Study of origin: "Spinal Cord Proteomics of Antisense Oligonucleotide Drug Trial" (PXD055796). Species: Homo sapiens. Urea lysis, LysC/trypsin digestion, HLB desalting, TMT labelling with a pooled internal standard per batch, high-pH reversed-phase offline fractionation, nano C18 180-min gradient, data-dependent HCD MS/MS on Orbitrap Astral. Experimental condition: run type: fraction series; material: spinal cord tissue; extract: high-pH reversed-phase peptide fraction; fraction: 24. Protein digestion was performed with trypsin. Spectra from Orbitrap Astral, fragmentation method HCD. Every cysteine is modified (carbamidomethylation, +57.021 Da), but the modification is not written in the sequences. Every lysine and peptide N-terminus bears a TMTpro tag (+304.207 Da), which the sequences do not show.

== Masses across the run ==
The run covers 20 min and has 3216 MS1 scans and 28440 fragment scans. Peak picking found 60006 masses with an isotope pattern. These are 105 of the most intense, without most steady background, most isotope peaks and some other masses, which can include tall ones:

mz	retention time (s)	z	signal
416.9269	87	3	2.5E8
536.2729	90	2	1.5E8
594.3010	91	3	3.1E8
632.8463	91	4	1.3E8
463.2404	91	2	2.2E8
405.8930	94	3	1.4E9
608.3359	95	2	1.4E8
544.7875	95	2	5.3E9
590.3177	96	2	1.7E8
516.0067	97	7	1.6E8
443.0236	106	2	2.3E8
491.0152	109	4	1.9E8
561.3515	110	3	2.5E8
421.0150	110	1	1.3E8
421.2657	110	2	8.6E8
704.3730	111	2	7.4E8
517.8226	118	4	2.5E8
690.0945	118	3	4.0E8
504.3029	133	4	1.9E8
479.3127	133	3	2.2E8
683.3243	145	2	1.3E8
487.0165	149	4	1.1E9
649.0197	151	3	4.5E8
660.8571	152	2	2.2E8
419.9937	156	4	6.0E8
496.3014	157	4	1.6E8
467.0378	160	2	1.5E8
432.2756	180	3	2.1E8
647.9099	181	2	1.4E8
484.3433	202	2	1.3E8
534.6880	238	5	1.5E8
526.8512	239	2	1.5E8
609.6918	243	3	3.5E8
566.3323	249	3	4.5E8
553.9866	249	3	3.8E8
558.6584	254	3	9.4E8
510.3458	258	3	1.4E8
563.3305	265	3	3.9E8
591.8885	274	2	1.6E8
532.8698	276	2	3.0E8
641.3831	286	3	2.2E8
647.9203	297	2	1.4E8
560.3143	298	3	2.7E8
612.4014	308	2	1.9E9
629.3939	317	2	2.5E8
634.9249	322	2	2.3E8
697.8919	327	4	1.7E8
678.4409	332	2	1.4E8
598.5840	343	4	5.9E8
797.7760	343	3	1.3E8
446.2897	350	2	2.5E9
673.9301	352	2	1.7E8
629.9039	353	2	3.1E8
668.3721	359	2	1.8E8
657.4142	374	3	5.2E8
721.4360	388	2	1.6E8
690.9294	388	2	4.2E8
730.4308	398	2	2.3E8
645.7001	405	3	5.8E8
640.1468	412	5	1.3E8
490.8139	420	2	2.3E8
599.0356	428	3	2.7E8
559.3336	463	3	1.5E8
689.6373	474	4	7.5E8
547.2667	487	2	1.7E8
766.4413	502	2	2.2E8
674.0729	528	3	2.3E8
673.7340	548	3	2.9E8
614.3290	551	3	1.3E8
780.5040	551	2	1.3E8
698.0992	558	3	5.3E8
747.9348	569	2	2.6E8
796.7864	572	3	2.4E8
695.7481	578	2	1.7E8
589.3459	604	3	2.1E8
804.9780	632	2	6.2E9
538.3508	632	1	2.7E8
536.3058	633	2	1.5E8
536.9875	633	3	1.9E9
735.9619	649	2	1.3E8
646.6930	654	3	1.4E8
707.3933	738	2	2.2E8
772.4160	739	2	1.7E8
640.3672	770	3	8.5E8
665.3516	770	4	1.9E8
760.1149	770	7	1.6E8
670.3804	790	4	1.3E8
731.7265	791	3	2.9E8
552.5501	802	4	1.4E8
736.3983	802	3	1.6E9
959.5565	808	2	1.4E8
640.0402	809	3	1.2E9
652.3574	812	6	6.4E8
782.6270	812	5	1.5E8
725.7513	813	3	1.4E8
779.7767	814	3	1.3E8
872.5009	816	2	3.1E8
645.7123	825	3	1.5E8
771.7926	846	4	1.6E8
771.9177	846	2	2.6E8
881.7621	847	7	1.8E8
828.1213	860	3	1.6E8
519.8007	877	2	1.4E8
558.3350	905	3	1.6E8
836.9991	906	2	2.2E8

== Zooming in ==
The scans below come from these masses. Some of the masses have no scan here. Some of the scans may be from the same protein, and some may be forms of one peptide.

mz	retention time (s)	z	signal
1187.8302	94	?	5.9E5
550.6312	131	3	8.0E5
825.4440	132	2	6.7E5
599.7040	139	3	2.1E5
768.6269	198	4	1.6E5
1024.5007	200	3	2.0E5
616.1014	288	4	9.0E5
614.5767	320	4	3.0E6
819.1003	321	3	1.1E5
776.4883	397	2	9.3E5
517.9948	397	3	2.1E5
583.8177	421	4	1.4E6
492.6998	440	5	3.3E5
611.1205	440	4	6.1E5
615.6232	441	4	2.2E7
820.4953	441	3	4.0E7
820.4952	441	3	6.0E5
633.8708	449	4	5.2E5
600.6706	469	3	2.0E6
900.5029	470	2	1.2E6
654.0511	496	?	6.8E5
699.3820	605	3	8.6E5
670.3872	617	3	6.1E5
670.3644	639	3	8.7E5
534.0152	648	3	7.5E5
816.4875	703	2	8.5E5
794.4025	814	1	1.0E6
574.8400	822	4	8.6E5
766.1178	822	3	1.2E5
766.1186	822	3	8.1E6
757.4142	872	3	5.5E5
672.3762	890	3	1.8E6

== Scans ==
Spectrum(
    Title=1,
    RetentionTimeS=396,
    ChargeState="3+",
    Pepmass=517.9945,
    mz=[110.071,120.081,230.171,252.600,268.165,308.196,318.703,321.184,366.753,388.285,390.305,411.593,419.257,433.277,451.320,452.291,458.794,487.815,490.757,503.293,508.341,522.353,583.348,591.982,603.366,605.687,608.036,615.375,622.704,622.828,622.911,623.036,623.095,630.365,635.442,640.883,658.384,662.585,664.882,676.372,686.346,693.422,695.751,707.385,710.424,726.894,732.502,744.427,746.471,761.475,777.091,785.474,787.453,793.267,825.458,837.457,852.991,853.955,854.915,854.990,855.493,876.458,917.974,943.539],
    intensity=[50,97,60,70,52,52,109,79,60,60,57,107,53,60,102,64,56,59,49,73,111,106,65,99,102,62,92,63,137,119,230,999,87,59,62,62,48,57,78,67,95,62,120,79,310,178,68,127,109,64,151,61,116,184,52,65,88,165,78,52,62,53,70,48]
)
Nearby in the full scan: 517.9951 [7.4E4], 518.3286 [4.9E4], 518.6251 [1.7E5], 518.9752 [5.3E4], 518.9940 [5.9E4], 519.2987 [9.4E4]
Interpretation: QISLIGQGK [high, 90%]
Protein: Metabotropic glycine receptor (GPR158, Q5T848)
Marked peaks: 451.320 = y1; 508.341 = y2; 318.703 = y3²⁺; 693.422 = y4; 433.277 = b1; 746.471 = b4; 615.375 = b3-H2O

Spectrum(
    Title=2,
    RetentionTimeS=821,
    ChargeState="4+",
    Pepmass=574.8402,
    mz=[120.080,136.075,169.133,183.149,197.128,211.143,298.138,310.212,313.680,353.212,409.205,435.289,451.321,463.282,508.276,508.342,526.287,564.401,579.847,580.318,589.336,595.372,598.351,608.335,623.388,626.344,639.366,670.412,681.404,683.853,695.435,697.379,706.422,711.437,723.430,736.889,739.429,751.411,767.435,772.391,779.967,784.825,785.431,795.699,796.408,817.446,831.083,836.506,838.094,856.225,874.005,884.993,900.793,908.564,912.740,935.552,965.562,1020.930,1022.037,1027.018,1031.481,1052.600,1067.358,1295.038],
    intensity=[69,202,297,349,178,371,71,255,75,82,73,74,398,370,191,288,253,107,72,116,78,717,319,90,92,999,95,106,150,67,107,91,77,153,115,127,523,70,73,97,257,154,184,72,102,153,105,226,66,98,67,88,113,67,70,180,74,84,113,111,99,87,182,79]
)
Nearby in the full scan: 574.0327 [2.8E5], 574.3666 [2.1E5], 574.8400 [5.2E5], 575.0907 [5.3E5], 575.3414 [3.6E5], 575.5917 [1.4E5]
Interpretation: GTYIPVPIVSELQSGK [very high, 99%]
Protein: Coagulation factor XIII A chain (F13A1, P00488)
Marked peaks: 451.321 = y1; 508.342 = y2; 595.372 = y3; 723.430 = y4; 836.506 = y5; 965.562 = y6; 1052.600 = y7; 681.404 = y10²⁺; 463.282 = b2; 626.344 = b3; 739.429 = b4; 935.552 = b6; 353.212 = y4-H2O²⁺; 608.335 = b3-H2O; 435.289 = a2; 598.351 = a3; 711.437 = a4; 169.133 = PV-CO internal; 183.149 = IP-CO internal; 197.128 = PV internal; 211.143 = IP internal; 310.212 = IPV internal; 526.287 = PIVSE internal; 639.366 = PIVSEL internal; 136.075 = imm Y

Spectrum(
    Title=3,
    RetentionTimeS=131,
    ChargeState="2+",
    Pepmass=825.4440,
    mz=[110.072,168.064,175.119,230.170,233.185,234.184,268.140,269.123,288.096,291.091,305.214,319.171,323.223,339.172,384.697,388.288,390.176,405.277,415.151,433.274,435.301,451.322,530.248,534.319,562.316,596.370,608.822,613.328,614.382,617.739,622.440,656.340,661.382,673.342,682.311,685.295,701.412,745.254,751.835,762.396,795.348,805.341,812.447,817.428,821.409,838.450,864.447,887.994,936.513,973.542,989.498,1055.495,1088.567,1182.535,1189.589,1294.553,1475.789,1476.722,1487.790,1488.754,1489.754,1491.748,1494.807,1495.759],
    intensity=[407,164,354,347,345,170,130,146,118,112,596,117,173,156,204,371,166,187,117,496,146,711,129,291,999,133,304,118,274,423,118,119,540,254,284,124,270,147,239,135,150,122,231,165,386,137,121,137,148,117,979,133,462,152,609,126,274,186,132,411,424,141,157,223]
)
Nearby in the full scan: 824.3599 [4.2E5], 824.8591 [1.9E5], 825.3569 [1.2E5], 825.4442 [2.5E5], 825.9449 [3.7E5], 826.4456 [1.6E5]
Interpretation: QEVCQSYK [very high, 99%]
Protein: Annexin A6 (ANXA6, P08133)
Marked peaks: 451.322 = y1; 614.382 = y2; 701.412 = y3; 989.498 = y5; 1088.567 = y6; 433.274 = b1; 562.316 = b2; 661.382 = b3; 821.409 = b4; 596.370 = y2-H2O; 812.447 = y4-NH3; 1182.535 = b7-NH3; 405.277 = a1; 534.319 = a2; 305.214 = whole tag

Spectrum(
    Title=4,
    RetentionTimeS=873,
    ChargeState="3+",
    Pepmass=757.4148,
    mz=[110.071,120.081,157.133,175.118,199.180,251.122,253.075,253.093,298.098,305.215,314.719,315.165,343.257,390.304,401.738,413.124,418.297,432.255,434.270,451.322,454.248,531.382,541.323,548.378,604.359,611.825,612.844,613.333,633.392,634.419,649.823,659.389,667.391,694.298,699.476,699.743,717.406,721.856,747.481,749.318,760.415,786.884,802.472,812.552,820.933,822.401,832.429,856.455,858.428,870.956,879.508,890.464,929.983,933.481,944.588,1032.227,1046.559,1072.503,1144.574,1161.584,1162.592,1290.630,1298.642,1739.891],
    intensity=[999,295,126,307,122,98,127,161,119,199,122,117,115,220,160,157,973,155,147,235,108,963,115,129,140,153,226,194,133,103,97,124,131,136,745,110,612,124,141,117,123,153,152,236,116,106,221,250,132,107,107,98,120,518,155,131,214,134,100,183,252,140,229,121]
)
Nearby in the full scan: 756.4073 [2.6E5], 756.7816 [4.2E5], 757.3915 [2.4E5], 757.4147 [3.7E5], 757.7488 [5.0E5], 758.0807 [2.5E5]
Interpretation: ILPALCHDITDWVVGTR [very high, 99%]
Protein: Dynein axonemal assembly factor 5 (DNAAF5, Q86Y56)
Marked peaks: 175.118 = y1; 432.255 = y4; 717.406 = y6; 832.429 = y7; 933.481 = y8; 1046.559 = y9; 1161.584 = y10; 1298.642 = y11; 649.823 = y11²⁺; 418.297 = b1; 531.382 = b2; 699.476 = b4; 812.552 = b5; 612.844 = b8²⁺; 1739.891 = b12; 1144.574 = y10-NH3; 390.304 = a1; 253.093 = HD internal; 298.098 = CH internal; 413.124 = CHD internal; 694.298 = PALCHD internal; 110.071 = imm H; 305.215 = whole tag; 1162.592 = y10 isotope

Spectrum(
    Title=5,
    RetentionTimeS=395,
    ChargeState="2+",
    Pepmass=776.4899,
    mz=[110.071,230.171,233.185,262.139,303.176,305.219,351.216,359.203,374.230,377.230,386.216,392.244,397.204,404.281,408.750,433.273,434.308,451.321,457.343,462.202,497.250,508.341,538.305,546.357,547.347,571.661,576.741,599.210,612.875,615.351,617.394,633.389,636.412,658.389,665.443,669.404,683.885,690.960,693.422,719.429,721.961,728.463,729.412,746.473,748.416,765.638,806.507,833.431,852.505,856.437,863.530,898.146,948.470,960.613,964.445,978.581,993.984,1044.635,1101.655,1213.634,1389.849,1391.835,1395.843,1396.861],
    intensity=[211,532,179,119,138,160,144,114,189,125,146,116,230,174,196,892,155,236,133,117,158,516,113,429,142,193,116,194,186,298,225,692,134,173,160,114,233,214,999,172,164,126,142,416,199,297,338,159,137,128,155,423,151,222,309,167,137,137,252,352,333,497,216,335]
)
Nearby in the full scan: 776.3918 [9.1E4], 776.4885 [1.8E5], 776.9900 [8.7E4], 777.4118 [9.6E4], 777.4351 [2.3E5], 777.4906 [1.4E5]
Same neutral mass as scan 1, in a different charge state and at about the same time. Recurring here: that scan's b1, b4, y1, y2 and y4.
Interpretation: QISLIGQGK [very high, 99%]
Protein: Metabotropic glycine receptor (GPR158, Q5T848)
Marked peaks: 451.321 = y1; 508.341 = y2; 693.422 = y4; 806.507 = y5; 433.273 = b1; 546.357 = b2; 633.389 = b3; 746.473 = b4; 1044.635 = b7; 1101.655 = b8; 728.463 = b4-H2O

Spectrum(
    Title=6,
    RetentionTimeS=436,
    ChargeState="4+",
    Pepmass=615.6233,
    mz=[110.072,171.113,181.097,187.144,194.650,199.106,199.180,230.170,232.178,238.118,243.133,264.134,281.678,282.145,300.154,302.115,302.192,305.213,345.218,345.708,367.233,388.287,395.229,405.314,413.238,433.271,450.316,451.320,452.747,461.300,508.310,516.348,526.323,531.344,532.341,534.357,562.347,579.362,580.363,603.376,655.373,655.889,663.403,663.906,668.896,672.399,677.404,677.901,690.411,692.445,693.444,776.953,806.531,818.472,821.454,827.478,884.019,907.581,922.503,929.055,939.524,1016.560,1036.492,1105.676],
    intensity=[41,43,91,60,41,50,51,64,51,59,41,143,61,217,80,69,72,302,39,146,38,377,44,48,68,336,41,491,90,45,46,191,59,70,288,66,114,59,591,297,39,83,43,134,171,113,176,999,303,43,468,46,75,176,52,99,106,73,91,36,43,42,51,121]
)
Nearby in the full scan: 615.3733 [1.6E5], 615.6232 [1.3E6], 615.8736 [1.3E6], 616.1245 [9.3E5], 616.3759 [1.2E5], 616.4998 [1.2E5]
Interpretation: QVASMTKPTTIIEK [very high, 99%]
Protein: Fatty acid-binding protein, heart (FABP3, P05413)
Marked peaks: 451.320 = y1; 580.363 = y2; 693.444 = y3; 806.531 = y4; 907.581 = y5; 1105.676 = y7; 929.055 = y11²⁺; 433.271 = b1; 532.341 = b2; 603.376 = b3; 690.411 = b4; 821.454 = b5; 922.503 = b6; 677.901 = b7²⁺; 776.953 = b9²⁺; 827.478 = b10²⁺; 884.019 = b11²⁺; 562.347 = y2-H2O; 281.678 = y2-H2O²⁺; 672.399 = b4-H2O; 668.896 = b7-H2O²⁺; 818.472 = b10-H2O²⁺; 171.113 = VA internal; 181.097 = PT-H2O internal; 199.106 = PT internal; 243.133 = IE internal; 282.145 = PTT-H2O internal; 300.154 = PTT internal; 413.238 = PTTI internal; 516.348 = TK-H2O internal; 526.323 = PTTII internal; 534.357 = TK internal; 305.213 = whole tag

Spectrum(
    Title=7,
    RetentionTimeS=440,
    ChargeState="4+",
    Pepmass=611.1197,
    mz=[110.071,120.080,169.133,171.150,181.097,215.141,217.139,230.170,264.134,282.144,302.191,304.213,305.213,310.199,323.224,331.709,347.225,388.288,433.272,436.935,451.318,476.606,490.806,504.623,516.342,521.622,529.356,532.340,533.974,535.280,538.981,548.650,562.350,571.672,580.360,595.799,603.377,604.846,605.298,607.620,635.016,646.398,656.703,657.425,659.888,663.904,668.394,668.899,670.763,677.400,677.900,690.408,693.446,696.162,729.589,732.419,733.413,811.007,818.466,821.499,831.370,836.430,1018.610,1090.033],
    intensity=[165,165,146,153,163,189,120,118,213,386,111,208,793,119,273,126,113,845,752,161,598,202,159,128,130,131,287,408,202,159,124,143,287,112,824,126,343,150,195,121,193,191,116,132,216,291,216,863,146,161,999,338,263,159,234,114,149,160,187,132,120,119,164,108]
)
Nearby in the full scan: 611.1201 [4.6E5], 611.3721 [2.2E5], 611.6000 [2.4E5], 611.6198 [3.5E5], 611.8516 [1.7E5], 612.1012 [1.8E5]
Interpretation: QVASMTKPTT[-18.0106]IIEK [very low, 35%] / QVASMTKPT[-18.0106]TIIEK [very low, 35%] / QVASMT[-18.0106]KPTTIIEK [very low, 20%]
Protein: Fatty acid-binding protein, heart (FABP3, P05413)
Marked peaks (best match): 451.318 = y1; 580.360 = y2; 693.446 = y3; 347.225 = y3²⁺; 811.007 = y9²⁺; 433.272 = b1; 532.340 = b2; 603.377 = b3; 690.408 = b4; 677.900 = b7²⁺; 818.466 = b10²⁺; 562.350 = y2-H2O; 668.899 = b7-H2O²⁺; 264.134 = PTT[-18.0106]-H2O internal; 282.144 = PTT[-18.0106] internal; 305.213 = whole tag

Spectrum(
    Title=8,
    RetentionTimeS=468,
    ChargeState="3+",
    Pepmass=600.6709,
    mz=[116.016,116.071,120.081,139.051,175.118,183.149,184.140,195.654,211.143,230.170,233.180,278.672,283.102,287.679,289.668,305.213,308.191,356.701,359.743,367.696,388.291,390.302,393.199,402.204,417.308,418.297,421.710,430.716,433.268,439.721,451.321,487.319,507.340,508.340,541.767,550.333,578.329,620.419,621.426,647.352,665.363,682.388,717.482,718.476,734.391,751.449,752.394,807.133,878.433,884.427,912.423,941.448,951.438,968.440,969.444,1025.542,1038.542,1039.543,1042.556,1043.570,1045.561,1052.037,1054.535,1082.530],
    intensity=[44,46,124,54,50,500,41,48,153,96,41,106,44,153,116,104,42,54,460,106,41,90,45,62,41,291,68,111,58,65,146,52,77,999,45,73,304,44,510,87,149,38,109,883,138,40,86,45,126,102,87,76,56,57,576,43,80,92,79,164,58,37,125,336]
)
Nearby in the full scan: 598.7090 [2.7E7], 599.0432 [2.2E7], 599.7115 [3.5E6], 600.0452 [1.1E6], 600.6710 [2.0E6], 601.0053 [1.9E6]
Interpretation: LCSSCGLPLGK [very high, 99%]
Protein: Isoform 3 of LIM and calponin homology domains-containing protein 1 (LIMCH1, Q9UPQ0-3) (or a close relative)
Marked peaks: 451.321 = y1; 508.340 = y2; 621.426 = y3; 718.476 = y4; 359.743 = y4²⁺; 418.297 = b1; 578.329 = b2; 665.363 = b3; 752.394 = b4; 912.423 = b5; 969.444 = b6; 1082.530 = b7; 647.352 = b3-H2O; 734.391 = b4-H2O; 951.438 = b6-H2O; 390.302 = a1; 550.333 = a2; 884.427 = a5; 941.448 = a6; 1054.535 = a7; 183.149 = LP-CO internal; 211.143 = LP internal; 305.213 = whole tag

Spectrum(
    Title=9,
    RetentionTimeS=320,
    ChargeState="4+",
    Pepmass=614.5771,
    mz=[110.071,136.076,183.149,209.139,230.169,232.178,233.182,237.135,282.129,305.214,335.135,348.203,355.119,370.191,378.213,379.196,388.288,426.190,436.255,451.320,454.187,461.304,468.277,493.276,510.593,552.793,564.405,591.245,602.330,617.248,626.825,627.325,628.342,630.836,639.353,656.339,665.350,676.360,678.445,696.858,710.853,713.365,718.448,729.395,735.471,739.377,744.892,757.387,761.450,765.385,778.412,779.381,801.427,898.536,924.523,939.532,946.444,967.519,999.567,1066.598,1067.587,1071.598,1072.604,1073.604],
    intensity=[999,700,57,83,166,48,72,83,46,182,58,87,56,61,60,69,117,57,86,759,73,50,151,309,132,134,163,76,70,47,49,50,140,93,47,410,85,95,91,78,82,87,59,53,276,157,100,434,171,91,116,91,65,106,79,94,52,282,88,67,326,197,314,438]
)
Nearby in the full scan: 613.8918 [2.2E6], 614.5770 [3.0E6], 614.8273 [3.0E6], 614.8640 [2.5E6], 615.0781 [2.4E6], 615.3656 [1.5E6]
Interpretation: MGYTPLHVGCHYGNIK [very high, 99%]
Protein: Ankyrin-3 (ANK3, Q12955)
Marked peaks: 451.320 = y1; 564.405 = y2; 678.445 = y3; 735.471 = y4; 898.536 = y5; 626.825 = y8²⁺; 676.360 = y9²⁺; 744.892 = y10²⁺; 801.427 = y11²⁺; 436.255 = b1; 493.276 = b2; 656.339 = b3; 757.387 = b4; 967.519 = b6; 552.793 = b7²⁺; 602.330 = b8²⁺; 630.836 = b9²⁺; 710.853 = b10²⁺; 779.381 = b11²⁺; 946.444 = b14²⁺; 718.448 = y4-NH3; 739.377 = b4-H2O; 628.342 = a3; 729.395 = a4; 939.532 = a6; 209.139 = HV-CO internal; 237.135 = HV internal; 335.135 = YGN internal; 348.203 = PLH internal; 355.119 = GCH internal; 454.187 = HVGC internal; 110.071 = imm H; 136.076 = imm Y; 305.214 = whole tag; 627.325 = y8²⁺ isotope

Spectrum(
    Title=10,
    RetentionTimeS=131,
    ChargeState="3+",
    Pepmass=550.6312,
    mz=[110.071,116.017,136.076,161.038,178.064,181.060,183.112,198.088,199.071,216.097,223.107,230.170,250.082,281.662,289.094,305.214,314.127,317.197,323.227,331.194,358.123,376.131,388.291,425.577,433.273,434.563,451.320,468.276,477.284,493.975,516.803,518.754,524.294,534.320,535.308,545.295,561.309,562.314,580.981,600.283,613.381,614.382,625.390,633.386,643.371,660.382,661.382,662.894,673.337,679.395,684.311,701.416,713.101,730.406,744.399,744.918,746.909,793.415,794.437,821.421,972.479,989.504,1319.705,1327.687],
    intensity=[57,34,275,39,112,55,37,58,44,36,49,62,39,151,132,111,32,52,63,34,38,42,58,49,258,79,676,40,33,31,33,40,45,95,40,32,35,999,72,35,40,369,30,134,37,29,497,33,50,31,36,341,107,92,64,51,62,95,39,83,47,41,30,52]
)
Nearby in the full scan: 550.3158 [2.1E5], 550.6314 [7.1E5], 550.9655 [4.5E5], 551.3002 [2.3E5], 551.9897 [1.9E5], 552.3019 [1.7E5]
The same neutral mass as scan 3, at another charge and at about the same time. Shared peaks include scan 3's b1, b2, b3, b4, y1, y2, y3 and y5.
Interpretation: QEVCQSYK [very high, 99%]
Protein: Annexin A6 (ANXA6, P08133)
Marked peaks: 451.320 = y1; 614.382 = y2; 701.416 = y3; 989.504 = y5; 433.273 = b1; 562.314 = b2; 661.382 = b3; 821.421 = b4; 972.479 = y5-NH3; 545.295 = b2-NH3; 643.371 = b3-H2O; 534.320 = a2; 633.386 = a3; 793.415 = a4; 198.088 = QS-H2O internal; 216.097 = QS internal; 289.094 = CQ internal; 376.131 = CQS internal; 136.076 = imm Y; 305.214 = whole tag

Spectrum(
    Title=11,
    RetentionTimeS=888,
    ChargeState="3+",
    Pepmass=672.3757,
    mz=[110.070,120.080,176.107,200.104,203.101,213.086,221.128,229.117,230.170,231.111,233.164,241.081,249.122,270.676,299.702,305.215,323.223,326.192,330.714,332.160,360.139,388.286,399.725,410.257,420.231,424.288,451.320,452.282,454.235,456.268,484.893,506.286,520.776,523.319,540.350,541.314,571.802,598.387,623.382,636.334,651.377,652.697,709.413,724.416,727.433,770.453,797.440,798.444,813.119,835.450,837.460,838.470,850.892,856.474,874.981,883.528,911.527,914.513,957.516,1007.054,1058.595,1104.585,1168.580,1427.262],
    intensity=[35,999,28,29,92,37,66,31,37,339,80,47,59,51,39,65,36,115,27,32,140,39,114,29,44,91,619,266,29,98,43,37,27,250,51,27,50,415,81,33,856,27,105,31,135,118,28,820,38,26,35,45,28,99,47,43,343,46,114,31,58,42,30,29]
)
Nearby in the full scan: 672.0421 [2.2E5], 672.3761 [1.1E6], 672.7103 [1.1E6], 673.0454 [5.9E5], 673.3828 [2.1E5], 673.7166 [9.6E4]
Interpretation: FAQFLFTEEFK [very high, 99%]
Protein: LanC-like protein 3 (LANCL3, Q6ZV70)
Marked peaks: 451.320 = y1; 598.387 = y2; 299.702 = y2²⁺; 727.433 = y3; 856.474 = y4; 957.516 = y5; 1104.585 = y6; 452.282 = b1; 523.319 = b2; 651.377 = b3; 798.444 = b4; 911.527 = b5; 1058.595 = b6; 709.413 = y3-H2O; 838.470 = y4-H2O; 420.231 = y4-NH3²⁺; 424.288 = a1; 623.382 = a3; 770.453 = a4; 883.528 = a5; 200.104 = AQ internal; 221.128 = FT-CO internal; 231.111 = FT-H2O internal; 249.122 = FT internal; 360.139 = TEE internal; 120.080 = imm F; 305.215 = whole tag

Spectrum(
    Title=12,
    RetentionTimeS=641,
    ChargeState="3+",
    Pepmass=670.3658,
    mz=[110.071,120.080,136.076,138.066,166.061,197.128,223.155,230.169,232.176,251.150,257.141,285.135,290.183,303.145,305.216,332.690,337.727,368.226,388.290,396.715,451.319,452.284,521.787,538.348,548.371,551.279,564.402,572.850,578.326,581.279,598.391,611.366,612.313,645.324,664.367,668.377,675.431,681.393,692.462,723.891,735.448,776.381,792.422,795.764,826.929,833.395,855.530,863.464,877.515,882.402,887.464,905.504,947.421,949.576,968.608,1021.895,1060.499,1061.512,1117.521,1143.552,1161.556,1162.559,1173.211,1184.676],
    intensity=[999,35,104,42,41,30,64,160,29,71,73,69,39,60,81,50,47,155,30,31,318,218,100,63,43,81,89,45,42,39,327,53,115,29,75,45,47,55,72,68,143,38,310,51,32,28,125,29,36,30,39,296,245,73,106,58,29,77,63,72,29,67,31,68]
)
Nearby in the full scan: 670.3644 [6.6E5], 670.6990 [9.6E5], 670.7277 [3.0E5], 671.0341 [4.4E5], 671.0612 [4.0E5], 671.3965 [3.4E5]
Interpretation: FCYGDITIHFK [very high, 99%]
Protein: PDZ domain-containing protein 8 (PDZD8, Q8NEN9)
Marked peaks: 451.319 = y1; 598.391 = y2; 735.448 = y3; 368.226 = y3²⁺; 949.576 = y5; 452.284 = b1; 612.313 = b2; 947.421 = b5; 1060.499 = b6; 1161.556 = b7; 1143.552 = b7-H2O; 664.367 = precursor-H2O³⁺; 223.155 = IH-CO internal; 251.150 = IH internal; 257.141 = HF-CO internal; 285.135 = HF internal; 110.071 = imm H; 120.080 = imm F; 136.076 = imm Y; 305.216 = whole tag
Likely co-fragmented peptide: MDLQLHIYQLK, 3+, precursor 670.73. Ions: 551.279 = b2; 564.402 = y2; 692.462 = y3; 792.422 = b4; 855.530 = y4; 905.504 = b5; 968.608 = y5

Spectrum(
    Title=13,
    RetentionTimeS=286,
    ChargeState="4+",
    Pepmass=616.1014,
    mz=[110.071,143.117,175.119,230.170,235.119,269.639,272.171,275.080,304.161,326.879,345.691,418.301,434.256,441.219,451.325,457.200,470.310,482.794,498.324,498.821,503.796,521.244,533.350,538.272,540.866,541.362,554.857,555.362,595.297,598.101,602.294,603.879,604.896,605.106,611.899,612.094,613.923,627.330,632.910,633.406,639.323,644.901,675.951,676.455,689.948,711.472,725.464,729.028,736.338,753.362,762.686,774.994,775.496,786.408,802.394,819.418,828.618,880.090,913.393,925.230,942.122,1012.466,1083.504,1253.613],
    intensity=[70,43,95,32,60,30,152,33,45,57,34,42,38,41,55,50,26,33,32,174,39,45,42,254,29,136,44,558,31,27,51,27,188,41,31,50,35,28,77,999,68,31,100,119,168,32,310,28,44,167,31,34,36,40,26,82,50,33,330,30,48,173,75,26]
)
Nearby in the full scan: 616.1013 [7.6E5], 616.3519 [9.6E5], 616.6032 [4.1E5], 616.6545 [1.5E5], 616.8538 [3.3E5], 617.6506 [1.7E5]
Interpretation: KTTGLVGLAVCNTPHER [very high, 99%]
Protein: NADH dehydrogenase [ubiquinone] 1 alpha subcomplex subunit 5 (NDUFA5, Q16718)
Marked peaks: 175.119 = y1; 304.161 = y2; 441.219 = y3; 538.272 = y4; 269.639 = y4²⁺; 639.323 = y5; 753.362 = y6; 913.393 = y7; 457.200 = y7²⁺; 1012.466 = y8; 1083.504 = y9; 1253.613 = y11; 470.310 = b3²⁺; 498.821 = b4²⁺; 555.362 = b5²⁺; 604.896 = b6²⁺; 633.406 = b7²⁺; 689.948 = b8²⁺; 725.464 = b9²⁺; 774.994 = b10²⁺; 521.244 = y4-NH3; 736.338 = y6-NH3; 235.119 = PH internal; 275.080 = CN internal; 110.071 = imm H; 775.496 = b10²⁺ isotope

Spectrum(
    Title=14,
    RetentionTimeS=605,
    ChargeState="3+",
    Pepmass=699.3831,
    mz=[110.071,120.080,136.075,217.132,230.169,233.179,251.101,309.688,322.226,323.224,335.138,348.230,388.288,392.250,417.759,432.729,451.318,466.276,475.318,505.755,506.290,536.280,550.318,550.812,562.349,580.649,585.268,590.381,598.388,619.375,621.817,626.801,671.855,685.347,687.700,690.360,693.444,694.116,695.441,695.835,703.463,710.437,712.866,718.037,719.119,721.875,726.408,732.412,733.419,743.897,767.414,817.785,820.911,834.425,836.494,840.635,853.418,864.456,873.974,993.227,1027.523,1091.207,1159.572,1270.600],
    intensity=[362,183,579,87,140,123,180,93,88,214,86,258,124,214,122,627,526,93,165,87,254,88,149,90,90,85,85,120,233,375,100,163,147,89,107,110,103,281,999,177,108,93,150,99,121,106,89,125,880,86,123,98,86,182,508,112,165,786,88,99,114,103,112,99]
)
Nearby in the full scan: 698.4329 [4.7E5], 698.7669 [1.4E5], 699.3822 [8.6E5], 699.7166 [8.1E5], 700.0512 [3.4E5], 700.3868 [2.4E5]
Interpretation: SNINMYSSSLPFK [very high, 99%]
Protein: Ankyrin-3 (ANK3, Q12955)
Marked peaks: 451.318 = y1; 598.388 = y2; 695.441 = y3; 348.230 = y3²⁺; 392.250 = b1; 506.290 = b2; 619.375 = b3; 733.419 = b4; 864.456 = b5; 1027.523 = b6; 1270.600 = b9-H2O; 251.101 = YS internal; 120.080 = imm F; 136.075 = imm Y

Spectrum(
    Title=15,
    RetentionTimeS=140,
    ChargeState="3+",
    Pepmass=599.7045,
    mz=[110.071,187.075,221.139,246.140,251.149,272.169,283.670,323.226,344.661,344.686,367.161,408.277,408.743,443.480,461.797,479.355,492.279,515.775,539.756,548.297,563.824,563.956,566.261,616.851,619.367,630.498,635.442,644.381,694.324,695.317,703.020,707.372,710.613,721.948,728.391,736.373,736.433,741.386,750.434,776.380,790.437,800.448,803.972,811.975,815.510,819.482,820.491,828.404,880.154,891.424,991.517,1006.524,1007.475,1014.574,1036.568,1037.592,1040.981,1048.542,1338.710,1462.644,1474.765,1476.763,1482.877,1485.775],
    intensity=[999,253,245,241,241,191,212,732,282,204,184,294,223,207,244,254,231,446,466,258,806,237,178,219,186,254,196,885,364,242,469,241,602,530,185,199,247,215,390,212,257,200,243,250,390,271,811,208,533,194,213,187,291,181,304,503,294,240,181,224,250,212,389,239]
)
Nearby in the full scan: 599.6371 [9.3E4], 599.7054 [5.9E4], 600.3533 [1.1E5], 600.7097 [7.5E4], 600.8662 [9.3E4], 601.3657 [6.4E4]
Interpretation: none found

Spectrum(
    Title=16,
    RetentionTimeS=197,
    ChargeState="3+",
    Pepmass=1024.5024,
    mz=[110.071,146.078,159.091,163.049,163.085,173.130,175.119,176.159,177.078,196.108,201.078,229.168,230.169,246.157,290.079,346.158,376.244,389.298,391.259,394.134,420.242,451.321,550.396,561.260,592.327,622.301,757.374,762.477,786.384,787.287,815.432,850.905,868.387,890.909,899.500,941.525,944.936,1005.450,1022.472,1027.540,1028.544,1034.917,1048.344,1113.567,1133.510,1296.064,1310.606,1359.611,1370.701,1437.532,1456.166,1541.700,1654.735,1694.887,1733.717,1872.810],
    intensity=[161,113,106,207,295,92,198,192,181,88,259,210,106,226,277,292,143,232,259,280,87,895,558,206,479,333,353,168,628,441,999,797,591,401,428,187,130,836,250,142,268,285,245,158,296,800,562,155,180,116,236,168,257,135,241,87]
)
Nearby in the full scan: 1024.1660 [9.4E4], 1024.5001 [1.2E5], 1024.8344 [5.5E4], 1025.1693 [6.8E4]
Interpretation: DSDKESEDGEDEVSCETVK at M+1 [moderate, 80%]
Protein: Regulator of microtubule dynamics protein 3 (RMDN3, Q96TC7), if the peptide is right
Marked peaks: 451.321 = y1; 550.396 = y2; 1027.540 = y6; 1370.701 = y9; 420.242 = b1; 622.301 = b3; 592.327 = b5²⁺; 786.384 = b9²⁺; 850.905 = b10²⁺; 1022.472 = b13²⁺; 1310.606 = b18²⁺; 762.477 = y4-H2O; 1654.735 = y12-NH3; 1028.544 = y6 isotope

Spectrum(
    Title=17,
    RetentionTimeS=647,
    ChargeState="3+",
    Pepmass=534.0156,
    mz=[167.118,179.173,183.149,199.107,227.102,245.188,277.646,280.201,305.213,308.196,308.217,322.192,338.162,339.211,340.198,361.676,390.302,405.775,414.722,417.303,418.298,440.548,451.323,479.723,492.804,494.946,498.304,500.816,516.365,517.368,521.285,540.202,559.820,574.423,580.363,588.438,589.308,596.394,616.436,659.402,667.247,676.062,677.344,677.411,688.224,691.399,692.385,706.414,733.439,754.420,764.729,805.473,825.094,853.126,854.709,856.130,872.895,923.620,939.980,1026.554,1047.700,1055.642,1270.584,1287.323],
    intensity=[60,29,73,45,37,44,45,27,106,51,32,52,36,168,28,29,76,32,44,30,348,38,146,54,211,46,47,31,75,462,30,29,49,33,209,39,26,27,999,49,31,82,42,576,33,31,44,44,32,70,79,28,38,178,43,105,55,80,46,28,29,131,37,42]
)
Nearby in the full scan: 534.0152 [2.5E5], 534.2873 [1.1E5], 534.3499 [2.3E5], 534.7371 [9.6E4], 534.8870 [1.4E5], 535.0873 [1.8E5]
Interpretation: IVVPPLPEK [very high, 99%]
Protein: Sorting nexin-4 (SNX4, O95219)
Marked peaks: 451.323 = y1; 580.363 = y2; 677.411 = y3; 339.211 = y3²⁺; 492.804 = y6²⁺; 418.298 = b1; 517.368 = b2; 616.436 = b3; 923.620 = b6; 659.402 = y3-H2O; 390.302 = a1; 588.438 = a3; 199.107 = PE-CO internal; 227.102 = PE internal; 308.196 = PPL internal; 305.213 = whole tag

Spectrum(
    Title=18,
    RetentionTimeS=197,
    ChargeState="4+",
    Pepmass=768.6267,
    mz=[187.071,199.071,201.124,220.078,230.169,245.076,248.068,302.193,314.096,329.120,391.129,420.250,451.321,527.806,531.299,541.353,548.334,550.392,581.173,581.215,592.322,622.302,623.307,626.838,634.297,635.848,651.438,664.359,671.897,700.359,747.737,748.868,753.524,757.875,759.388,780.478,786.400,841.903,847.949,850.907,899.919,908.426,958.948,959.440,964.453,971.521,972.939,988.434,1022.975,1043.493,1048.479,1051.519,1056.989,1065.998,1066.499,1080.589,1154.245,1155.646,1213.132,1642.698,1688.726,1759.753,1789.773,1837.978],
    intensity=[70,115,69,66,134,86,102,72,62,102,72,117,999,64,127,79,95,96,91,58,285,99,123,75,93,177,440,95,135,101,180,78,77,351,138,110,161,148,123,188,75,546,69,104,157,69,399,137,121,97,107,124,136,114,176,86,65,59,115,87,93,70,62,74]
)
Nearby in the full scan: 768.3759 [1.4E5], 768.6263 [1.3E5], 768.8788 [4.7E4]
Interpretation: DSDKESEDGEDEVSCETVK at M+1 [very high, 99%]
Protein: Regulator of microtubule dynamics protein 3 (RMDN3, Q96TC7)
Marked peaks: 451.321 = y1; 550.392 = y2; 651.438 = y3; 780.478 = y4; 622.302 = b3; 527.806 = b4²⁺; 592.322 = b5²⁺; 635.848 = b6²⁺; 700.359 = b7²⁺; 757.875 = b8²⁺; 786.400 = b9²⁺; 850.907 = b10²⁺; 908.426 = b11²⁺; 972.939 = b12²⁺; 1065.998 = b14²⁺; 626.838 = b6-H2O²⁺; 748.868 = b8-H2O²⁺; 841.903 = b10-H2O²⁺; 899.919 = b11-NH3²⁺; 1056.989 = b14-H2O²⁺; 187.071 = GE internal; 201.124 = TV internal; 245.076 = ED internal; 248.068 = SC internal; 391.129 = CET internal; 548.334 = DK internal; 623.307 = b3 isotope; 1066.499 = b14²⁺ isotope

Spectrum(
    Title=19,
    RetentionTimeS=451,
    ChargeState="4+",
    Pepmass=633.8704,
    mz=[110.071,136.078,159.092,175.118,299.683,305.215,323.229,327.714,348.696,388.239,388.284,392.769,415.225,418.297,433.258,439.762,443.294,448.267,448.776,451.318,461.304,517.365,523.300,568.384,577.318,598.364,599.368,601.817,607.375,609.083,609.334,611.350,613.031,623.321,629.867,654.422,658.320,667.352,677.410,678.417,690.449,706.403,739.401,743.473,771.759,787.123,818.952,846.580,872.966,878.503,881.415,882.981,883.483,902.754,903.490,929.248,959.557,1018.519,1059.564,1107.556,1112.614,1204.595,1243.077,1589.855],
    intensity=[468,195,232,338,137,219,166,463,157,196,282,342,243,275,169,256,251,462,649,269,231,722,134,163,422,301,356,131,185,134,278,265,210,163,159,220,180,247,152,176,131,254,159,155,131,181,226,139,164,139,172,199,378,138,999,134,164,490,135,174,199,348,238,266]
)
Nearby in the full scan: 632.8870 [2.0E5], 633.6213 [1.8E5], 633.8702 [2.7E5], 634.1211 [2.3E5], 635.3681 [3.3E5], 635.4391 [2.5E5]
Interpretation: LVHLQKWDGQETTLVR at M+1 [very high, 99%]
Protein: Fatty acid-binding protein, heart (FABP3, P05413)
Marked peaks: 175.118 = y1; 903.490 = y8; 1018.519 = y9; 1204.595 = y10; 818.952 = y11²⁺; 882.981 = y12²⁺; 418.297 = b1; 517.365 = b2; 654.422 = b3; 327.714 = b3²⁺; 443.294 = b6³⁺; 415.225 = y7-NH3²⁺; 110.071 = imm H; 159.092 = imm W; 305.215 = whole tag; 883.483 = y12²⁺ isotope

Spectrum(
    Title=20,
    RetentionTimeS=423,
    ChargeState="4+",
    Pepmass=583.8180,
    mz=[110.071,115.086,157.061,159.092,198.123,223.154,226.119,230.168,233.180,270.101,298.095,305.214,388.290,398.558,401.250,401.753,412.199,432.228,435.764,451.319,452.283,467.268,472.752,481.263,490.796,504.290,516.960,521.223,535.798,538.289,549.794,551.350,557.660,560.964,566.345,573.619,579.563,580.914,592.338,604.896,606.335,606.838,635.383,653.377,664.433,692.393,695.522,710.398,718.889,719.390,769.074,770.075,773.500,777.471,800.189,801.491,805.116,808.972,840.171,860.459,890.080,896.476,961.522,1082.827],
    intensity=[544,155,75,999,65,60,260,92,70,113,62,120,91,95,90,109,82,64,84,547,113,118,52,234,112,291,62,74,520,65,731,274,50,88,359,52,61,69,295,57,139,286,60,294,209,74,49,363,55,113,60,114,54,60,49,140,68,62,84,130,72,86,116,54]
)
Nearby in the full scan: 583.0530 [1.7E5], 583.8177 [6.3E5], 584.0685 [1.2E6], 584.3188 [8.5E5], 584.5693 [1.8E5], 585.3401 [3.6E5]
Interpretation: FVIHCHIPQWGSDK [very high, 99%]
Protein: Core histone macro-H2A.2 (MACROH2A2, Q9P0M6)
Marked peaks: 451.319 = y1; 566.345 = y2; 653.377 = y3; 710.398 = y4; 896.476 = y5; 452.283 = b1; 551.350 = b2; 664.433 = b3; 801.491 = b4; 401.250 = b4²⁺; 961.522 = b5; 481.263 = b5²⁺; 549.794 = b6²⁺; 606.335 = b7²⁺; 718.889 = b9²⁺; 692.393 = y4-H2O; 773.500 = a4; 579.563 = precursor-NH3⁴⁺; 198.123 = PQ-CO internal; 226.119 = PQ internal; 270.101 = HC-CO internal; 298.095 = HC internal; 412.199 = PQW internal; 110.071 = imm H; 159.092 = imm W; 305.214 = whole tag

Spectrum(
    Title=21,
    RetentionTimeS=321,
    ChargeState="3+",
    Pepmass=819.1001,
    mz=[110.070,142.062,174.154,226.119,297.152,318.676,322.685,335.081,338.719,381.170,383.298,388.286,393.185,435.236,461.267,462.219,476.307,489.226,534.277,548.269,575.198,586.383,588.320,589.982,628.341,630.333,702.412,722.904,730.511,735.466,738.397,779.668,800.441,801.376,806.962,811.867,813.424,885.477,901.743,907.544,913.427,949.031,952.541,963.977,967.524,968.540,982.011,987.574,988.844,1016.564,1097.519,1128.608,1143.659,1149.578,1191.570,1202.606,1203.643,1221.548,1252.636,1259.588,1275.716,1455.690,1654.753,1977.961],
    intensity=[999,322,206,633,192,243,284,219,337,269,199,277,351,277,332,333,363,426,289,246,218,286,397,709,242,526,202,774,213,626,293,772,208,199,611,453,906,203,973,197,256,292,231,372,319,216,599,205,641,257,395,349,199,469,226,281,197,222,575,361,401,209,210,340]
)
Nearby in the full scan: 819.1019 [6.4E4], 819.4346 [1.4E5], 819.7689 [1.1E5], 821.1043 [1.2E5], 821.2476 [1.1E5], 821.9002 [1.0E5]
Interpretation: MGYTPLHVGCHYGNIK [high, 90%]
Protein: Ankyrin-3 (ANK3, Q12955)
Marked peaks: 735.466 = y4; 1252.636 = y8; 982.011 = y14²⁺; 967.524 = b6; 1203.643 = b8; 628.341 = a3; 813.424 = precursor-NH3³⁺; 110.070 = imm H

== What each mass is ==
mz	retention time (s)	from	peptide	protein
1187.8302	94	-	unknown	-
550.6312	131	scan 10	QEVCQSYK	ANXA6
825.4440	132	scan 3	QEVCQSYK	ANXA6
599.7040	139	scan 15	unknown	-
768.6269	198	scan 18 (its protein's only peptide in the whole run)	DSDKESEDGEDEVSCETVK at M+1	RMDN3 (rests on one peptide)
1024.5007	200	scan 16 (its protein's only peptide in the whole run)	DSDKESEDGEDEVSCETVK at M+1 (uncertain)	RMDN3, if the peptide is right (rests on one peptide)
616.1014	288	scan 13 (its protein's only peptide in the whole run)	KTTGLVGLAVCNTPHER	NDUFA5 (rests on one peptide)
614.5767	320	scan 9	MGYTPLHVGCHYGNIK	ANK3
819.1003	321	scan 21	MGYTPLHVGCHYGNIK	ANK3
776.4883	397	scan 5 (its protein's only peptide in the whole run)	QISLIGQGK	GPR158 (rests on one peptide)
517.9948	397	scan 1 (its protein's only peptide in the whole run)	QISLIGQGK	GPR158 (rests on one peptide)
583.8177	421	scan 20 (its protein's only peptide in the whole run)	FVIHCHIPQWGSDK	MACROH2A2 (rests on one peptide)
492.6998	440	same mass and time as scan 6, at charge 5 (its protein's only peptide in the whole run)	QVASMTKPTTIIEK	FABP3 (rests on one peptide)
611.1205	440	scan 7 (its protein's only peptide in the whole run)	QVASMTKPTT[-18.0106]IIEK (site uncertain)	FABP3 (rests on one peptide)
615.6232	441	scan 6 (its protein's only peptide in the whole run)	QVASMTKPTTIIEK	FABP3 (rests on one peptide)
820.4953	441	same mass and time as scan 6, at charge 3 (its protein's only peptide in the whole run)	QVASMTKPTTIIEK	FABP3 (rests on one peptide)
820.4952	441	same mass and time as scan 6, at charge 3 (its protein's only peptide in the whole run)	QVASMTKPTTIIEK	FABP3 (rests on one peptide)
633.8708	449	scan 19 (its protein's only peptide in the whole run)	LVHLQKWDGQETTLVR at M+1	FABP3 (rests on one peptide)
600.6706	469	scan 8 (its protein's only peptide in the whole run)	LCSSCGLPLGK	LIMCH1 (or a close relative) (rests on one peptide)
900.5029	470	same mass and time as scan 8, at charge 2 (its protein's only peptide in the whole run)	LCSSCGLPLGK	LIMCH1 (or a close relative) (rests on one peptide)
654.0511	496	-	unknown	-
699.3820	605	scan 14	SNINMYSSSLPFK	ANK3
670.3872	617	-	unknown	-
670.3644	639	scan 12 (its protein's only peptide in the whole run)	FCYGDITIHFK	PDZD8 (rests on one peptide)
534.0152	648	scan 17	IVVPPLPEK	SNX4
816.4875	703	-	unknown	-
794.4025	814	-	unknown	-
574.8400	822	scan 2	GTYIPVPIVSELQSGK	F13A1
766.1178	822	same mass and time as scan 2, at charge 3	GTYIPVPIVSELQSGK	F13A1
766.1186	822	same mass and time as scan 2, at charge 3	GTYIPVPIVSELQSGK	F13A1
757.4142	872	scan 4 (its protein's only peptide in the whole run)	ILPALCHDITDWVVGTR	DNAAF5 (rests on one peptide)
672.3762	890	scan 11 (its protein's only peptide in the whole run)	FAQFLFTEEFK	LANCL3 (rests on one peptide)

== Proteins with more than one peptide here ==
- Scans 6, 7 and 19: 2 peptides of Fatty acid-binding protein, heart (FABP3, P05413). These scans cover residues 32-45 and 92-107 of its 133 residues.
- Scans 9, 14 and 21: 2 peptides of Ankyrin-3 (ANK3, Q12955). These scans cover residues 729-744 and 1649-1661 of its 4377 residues.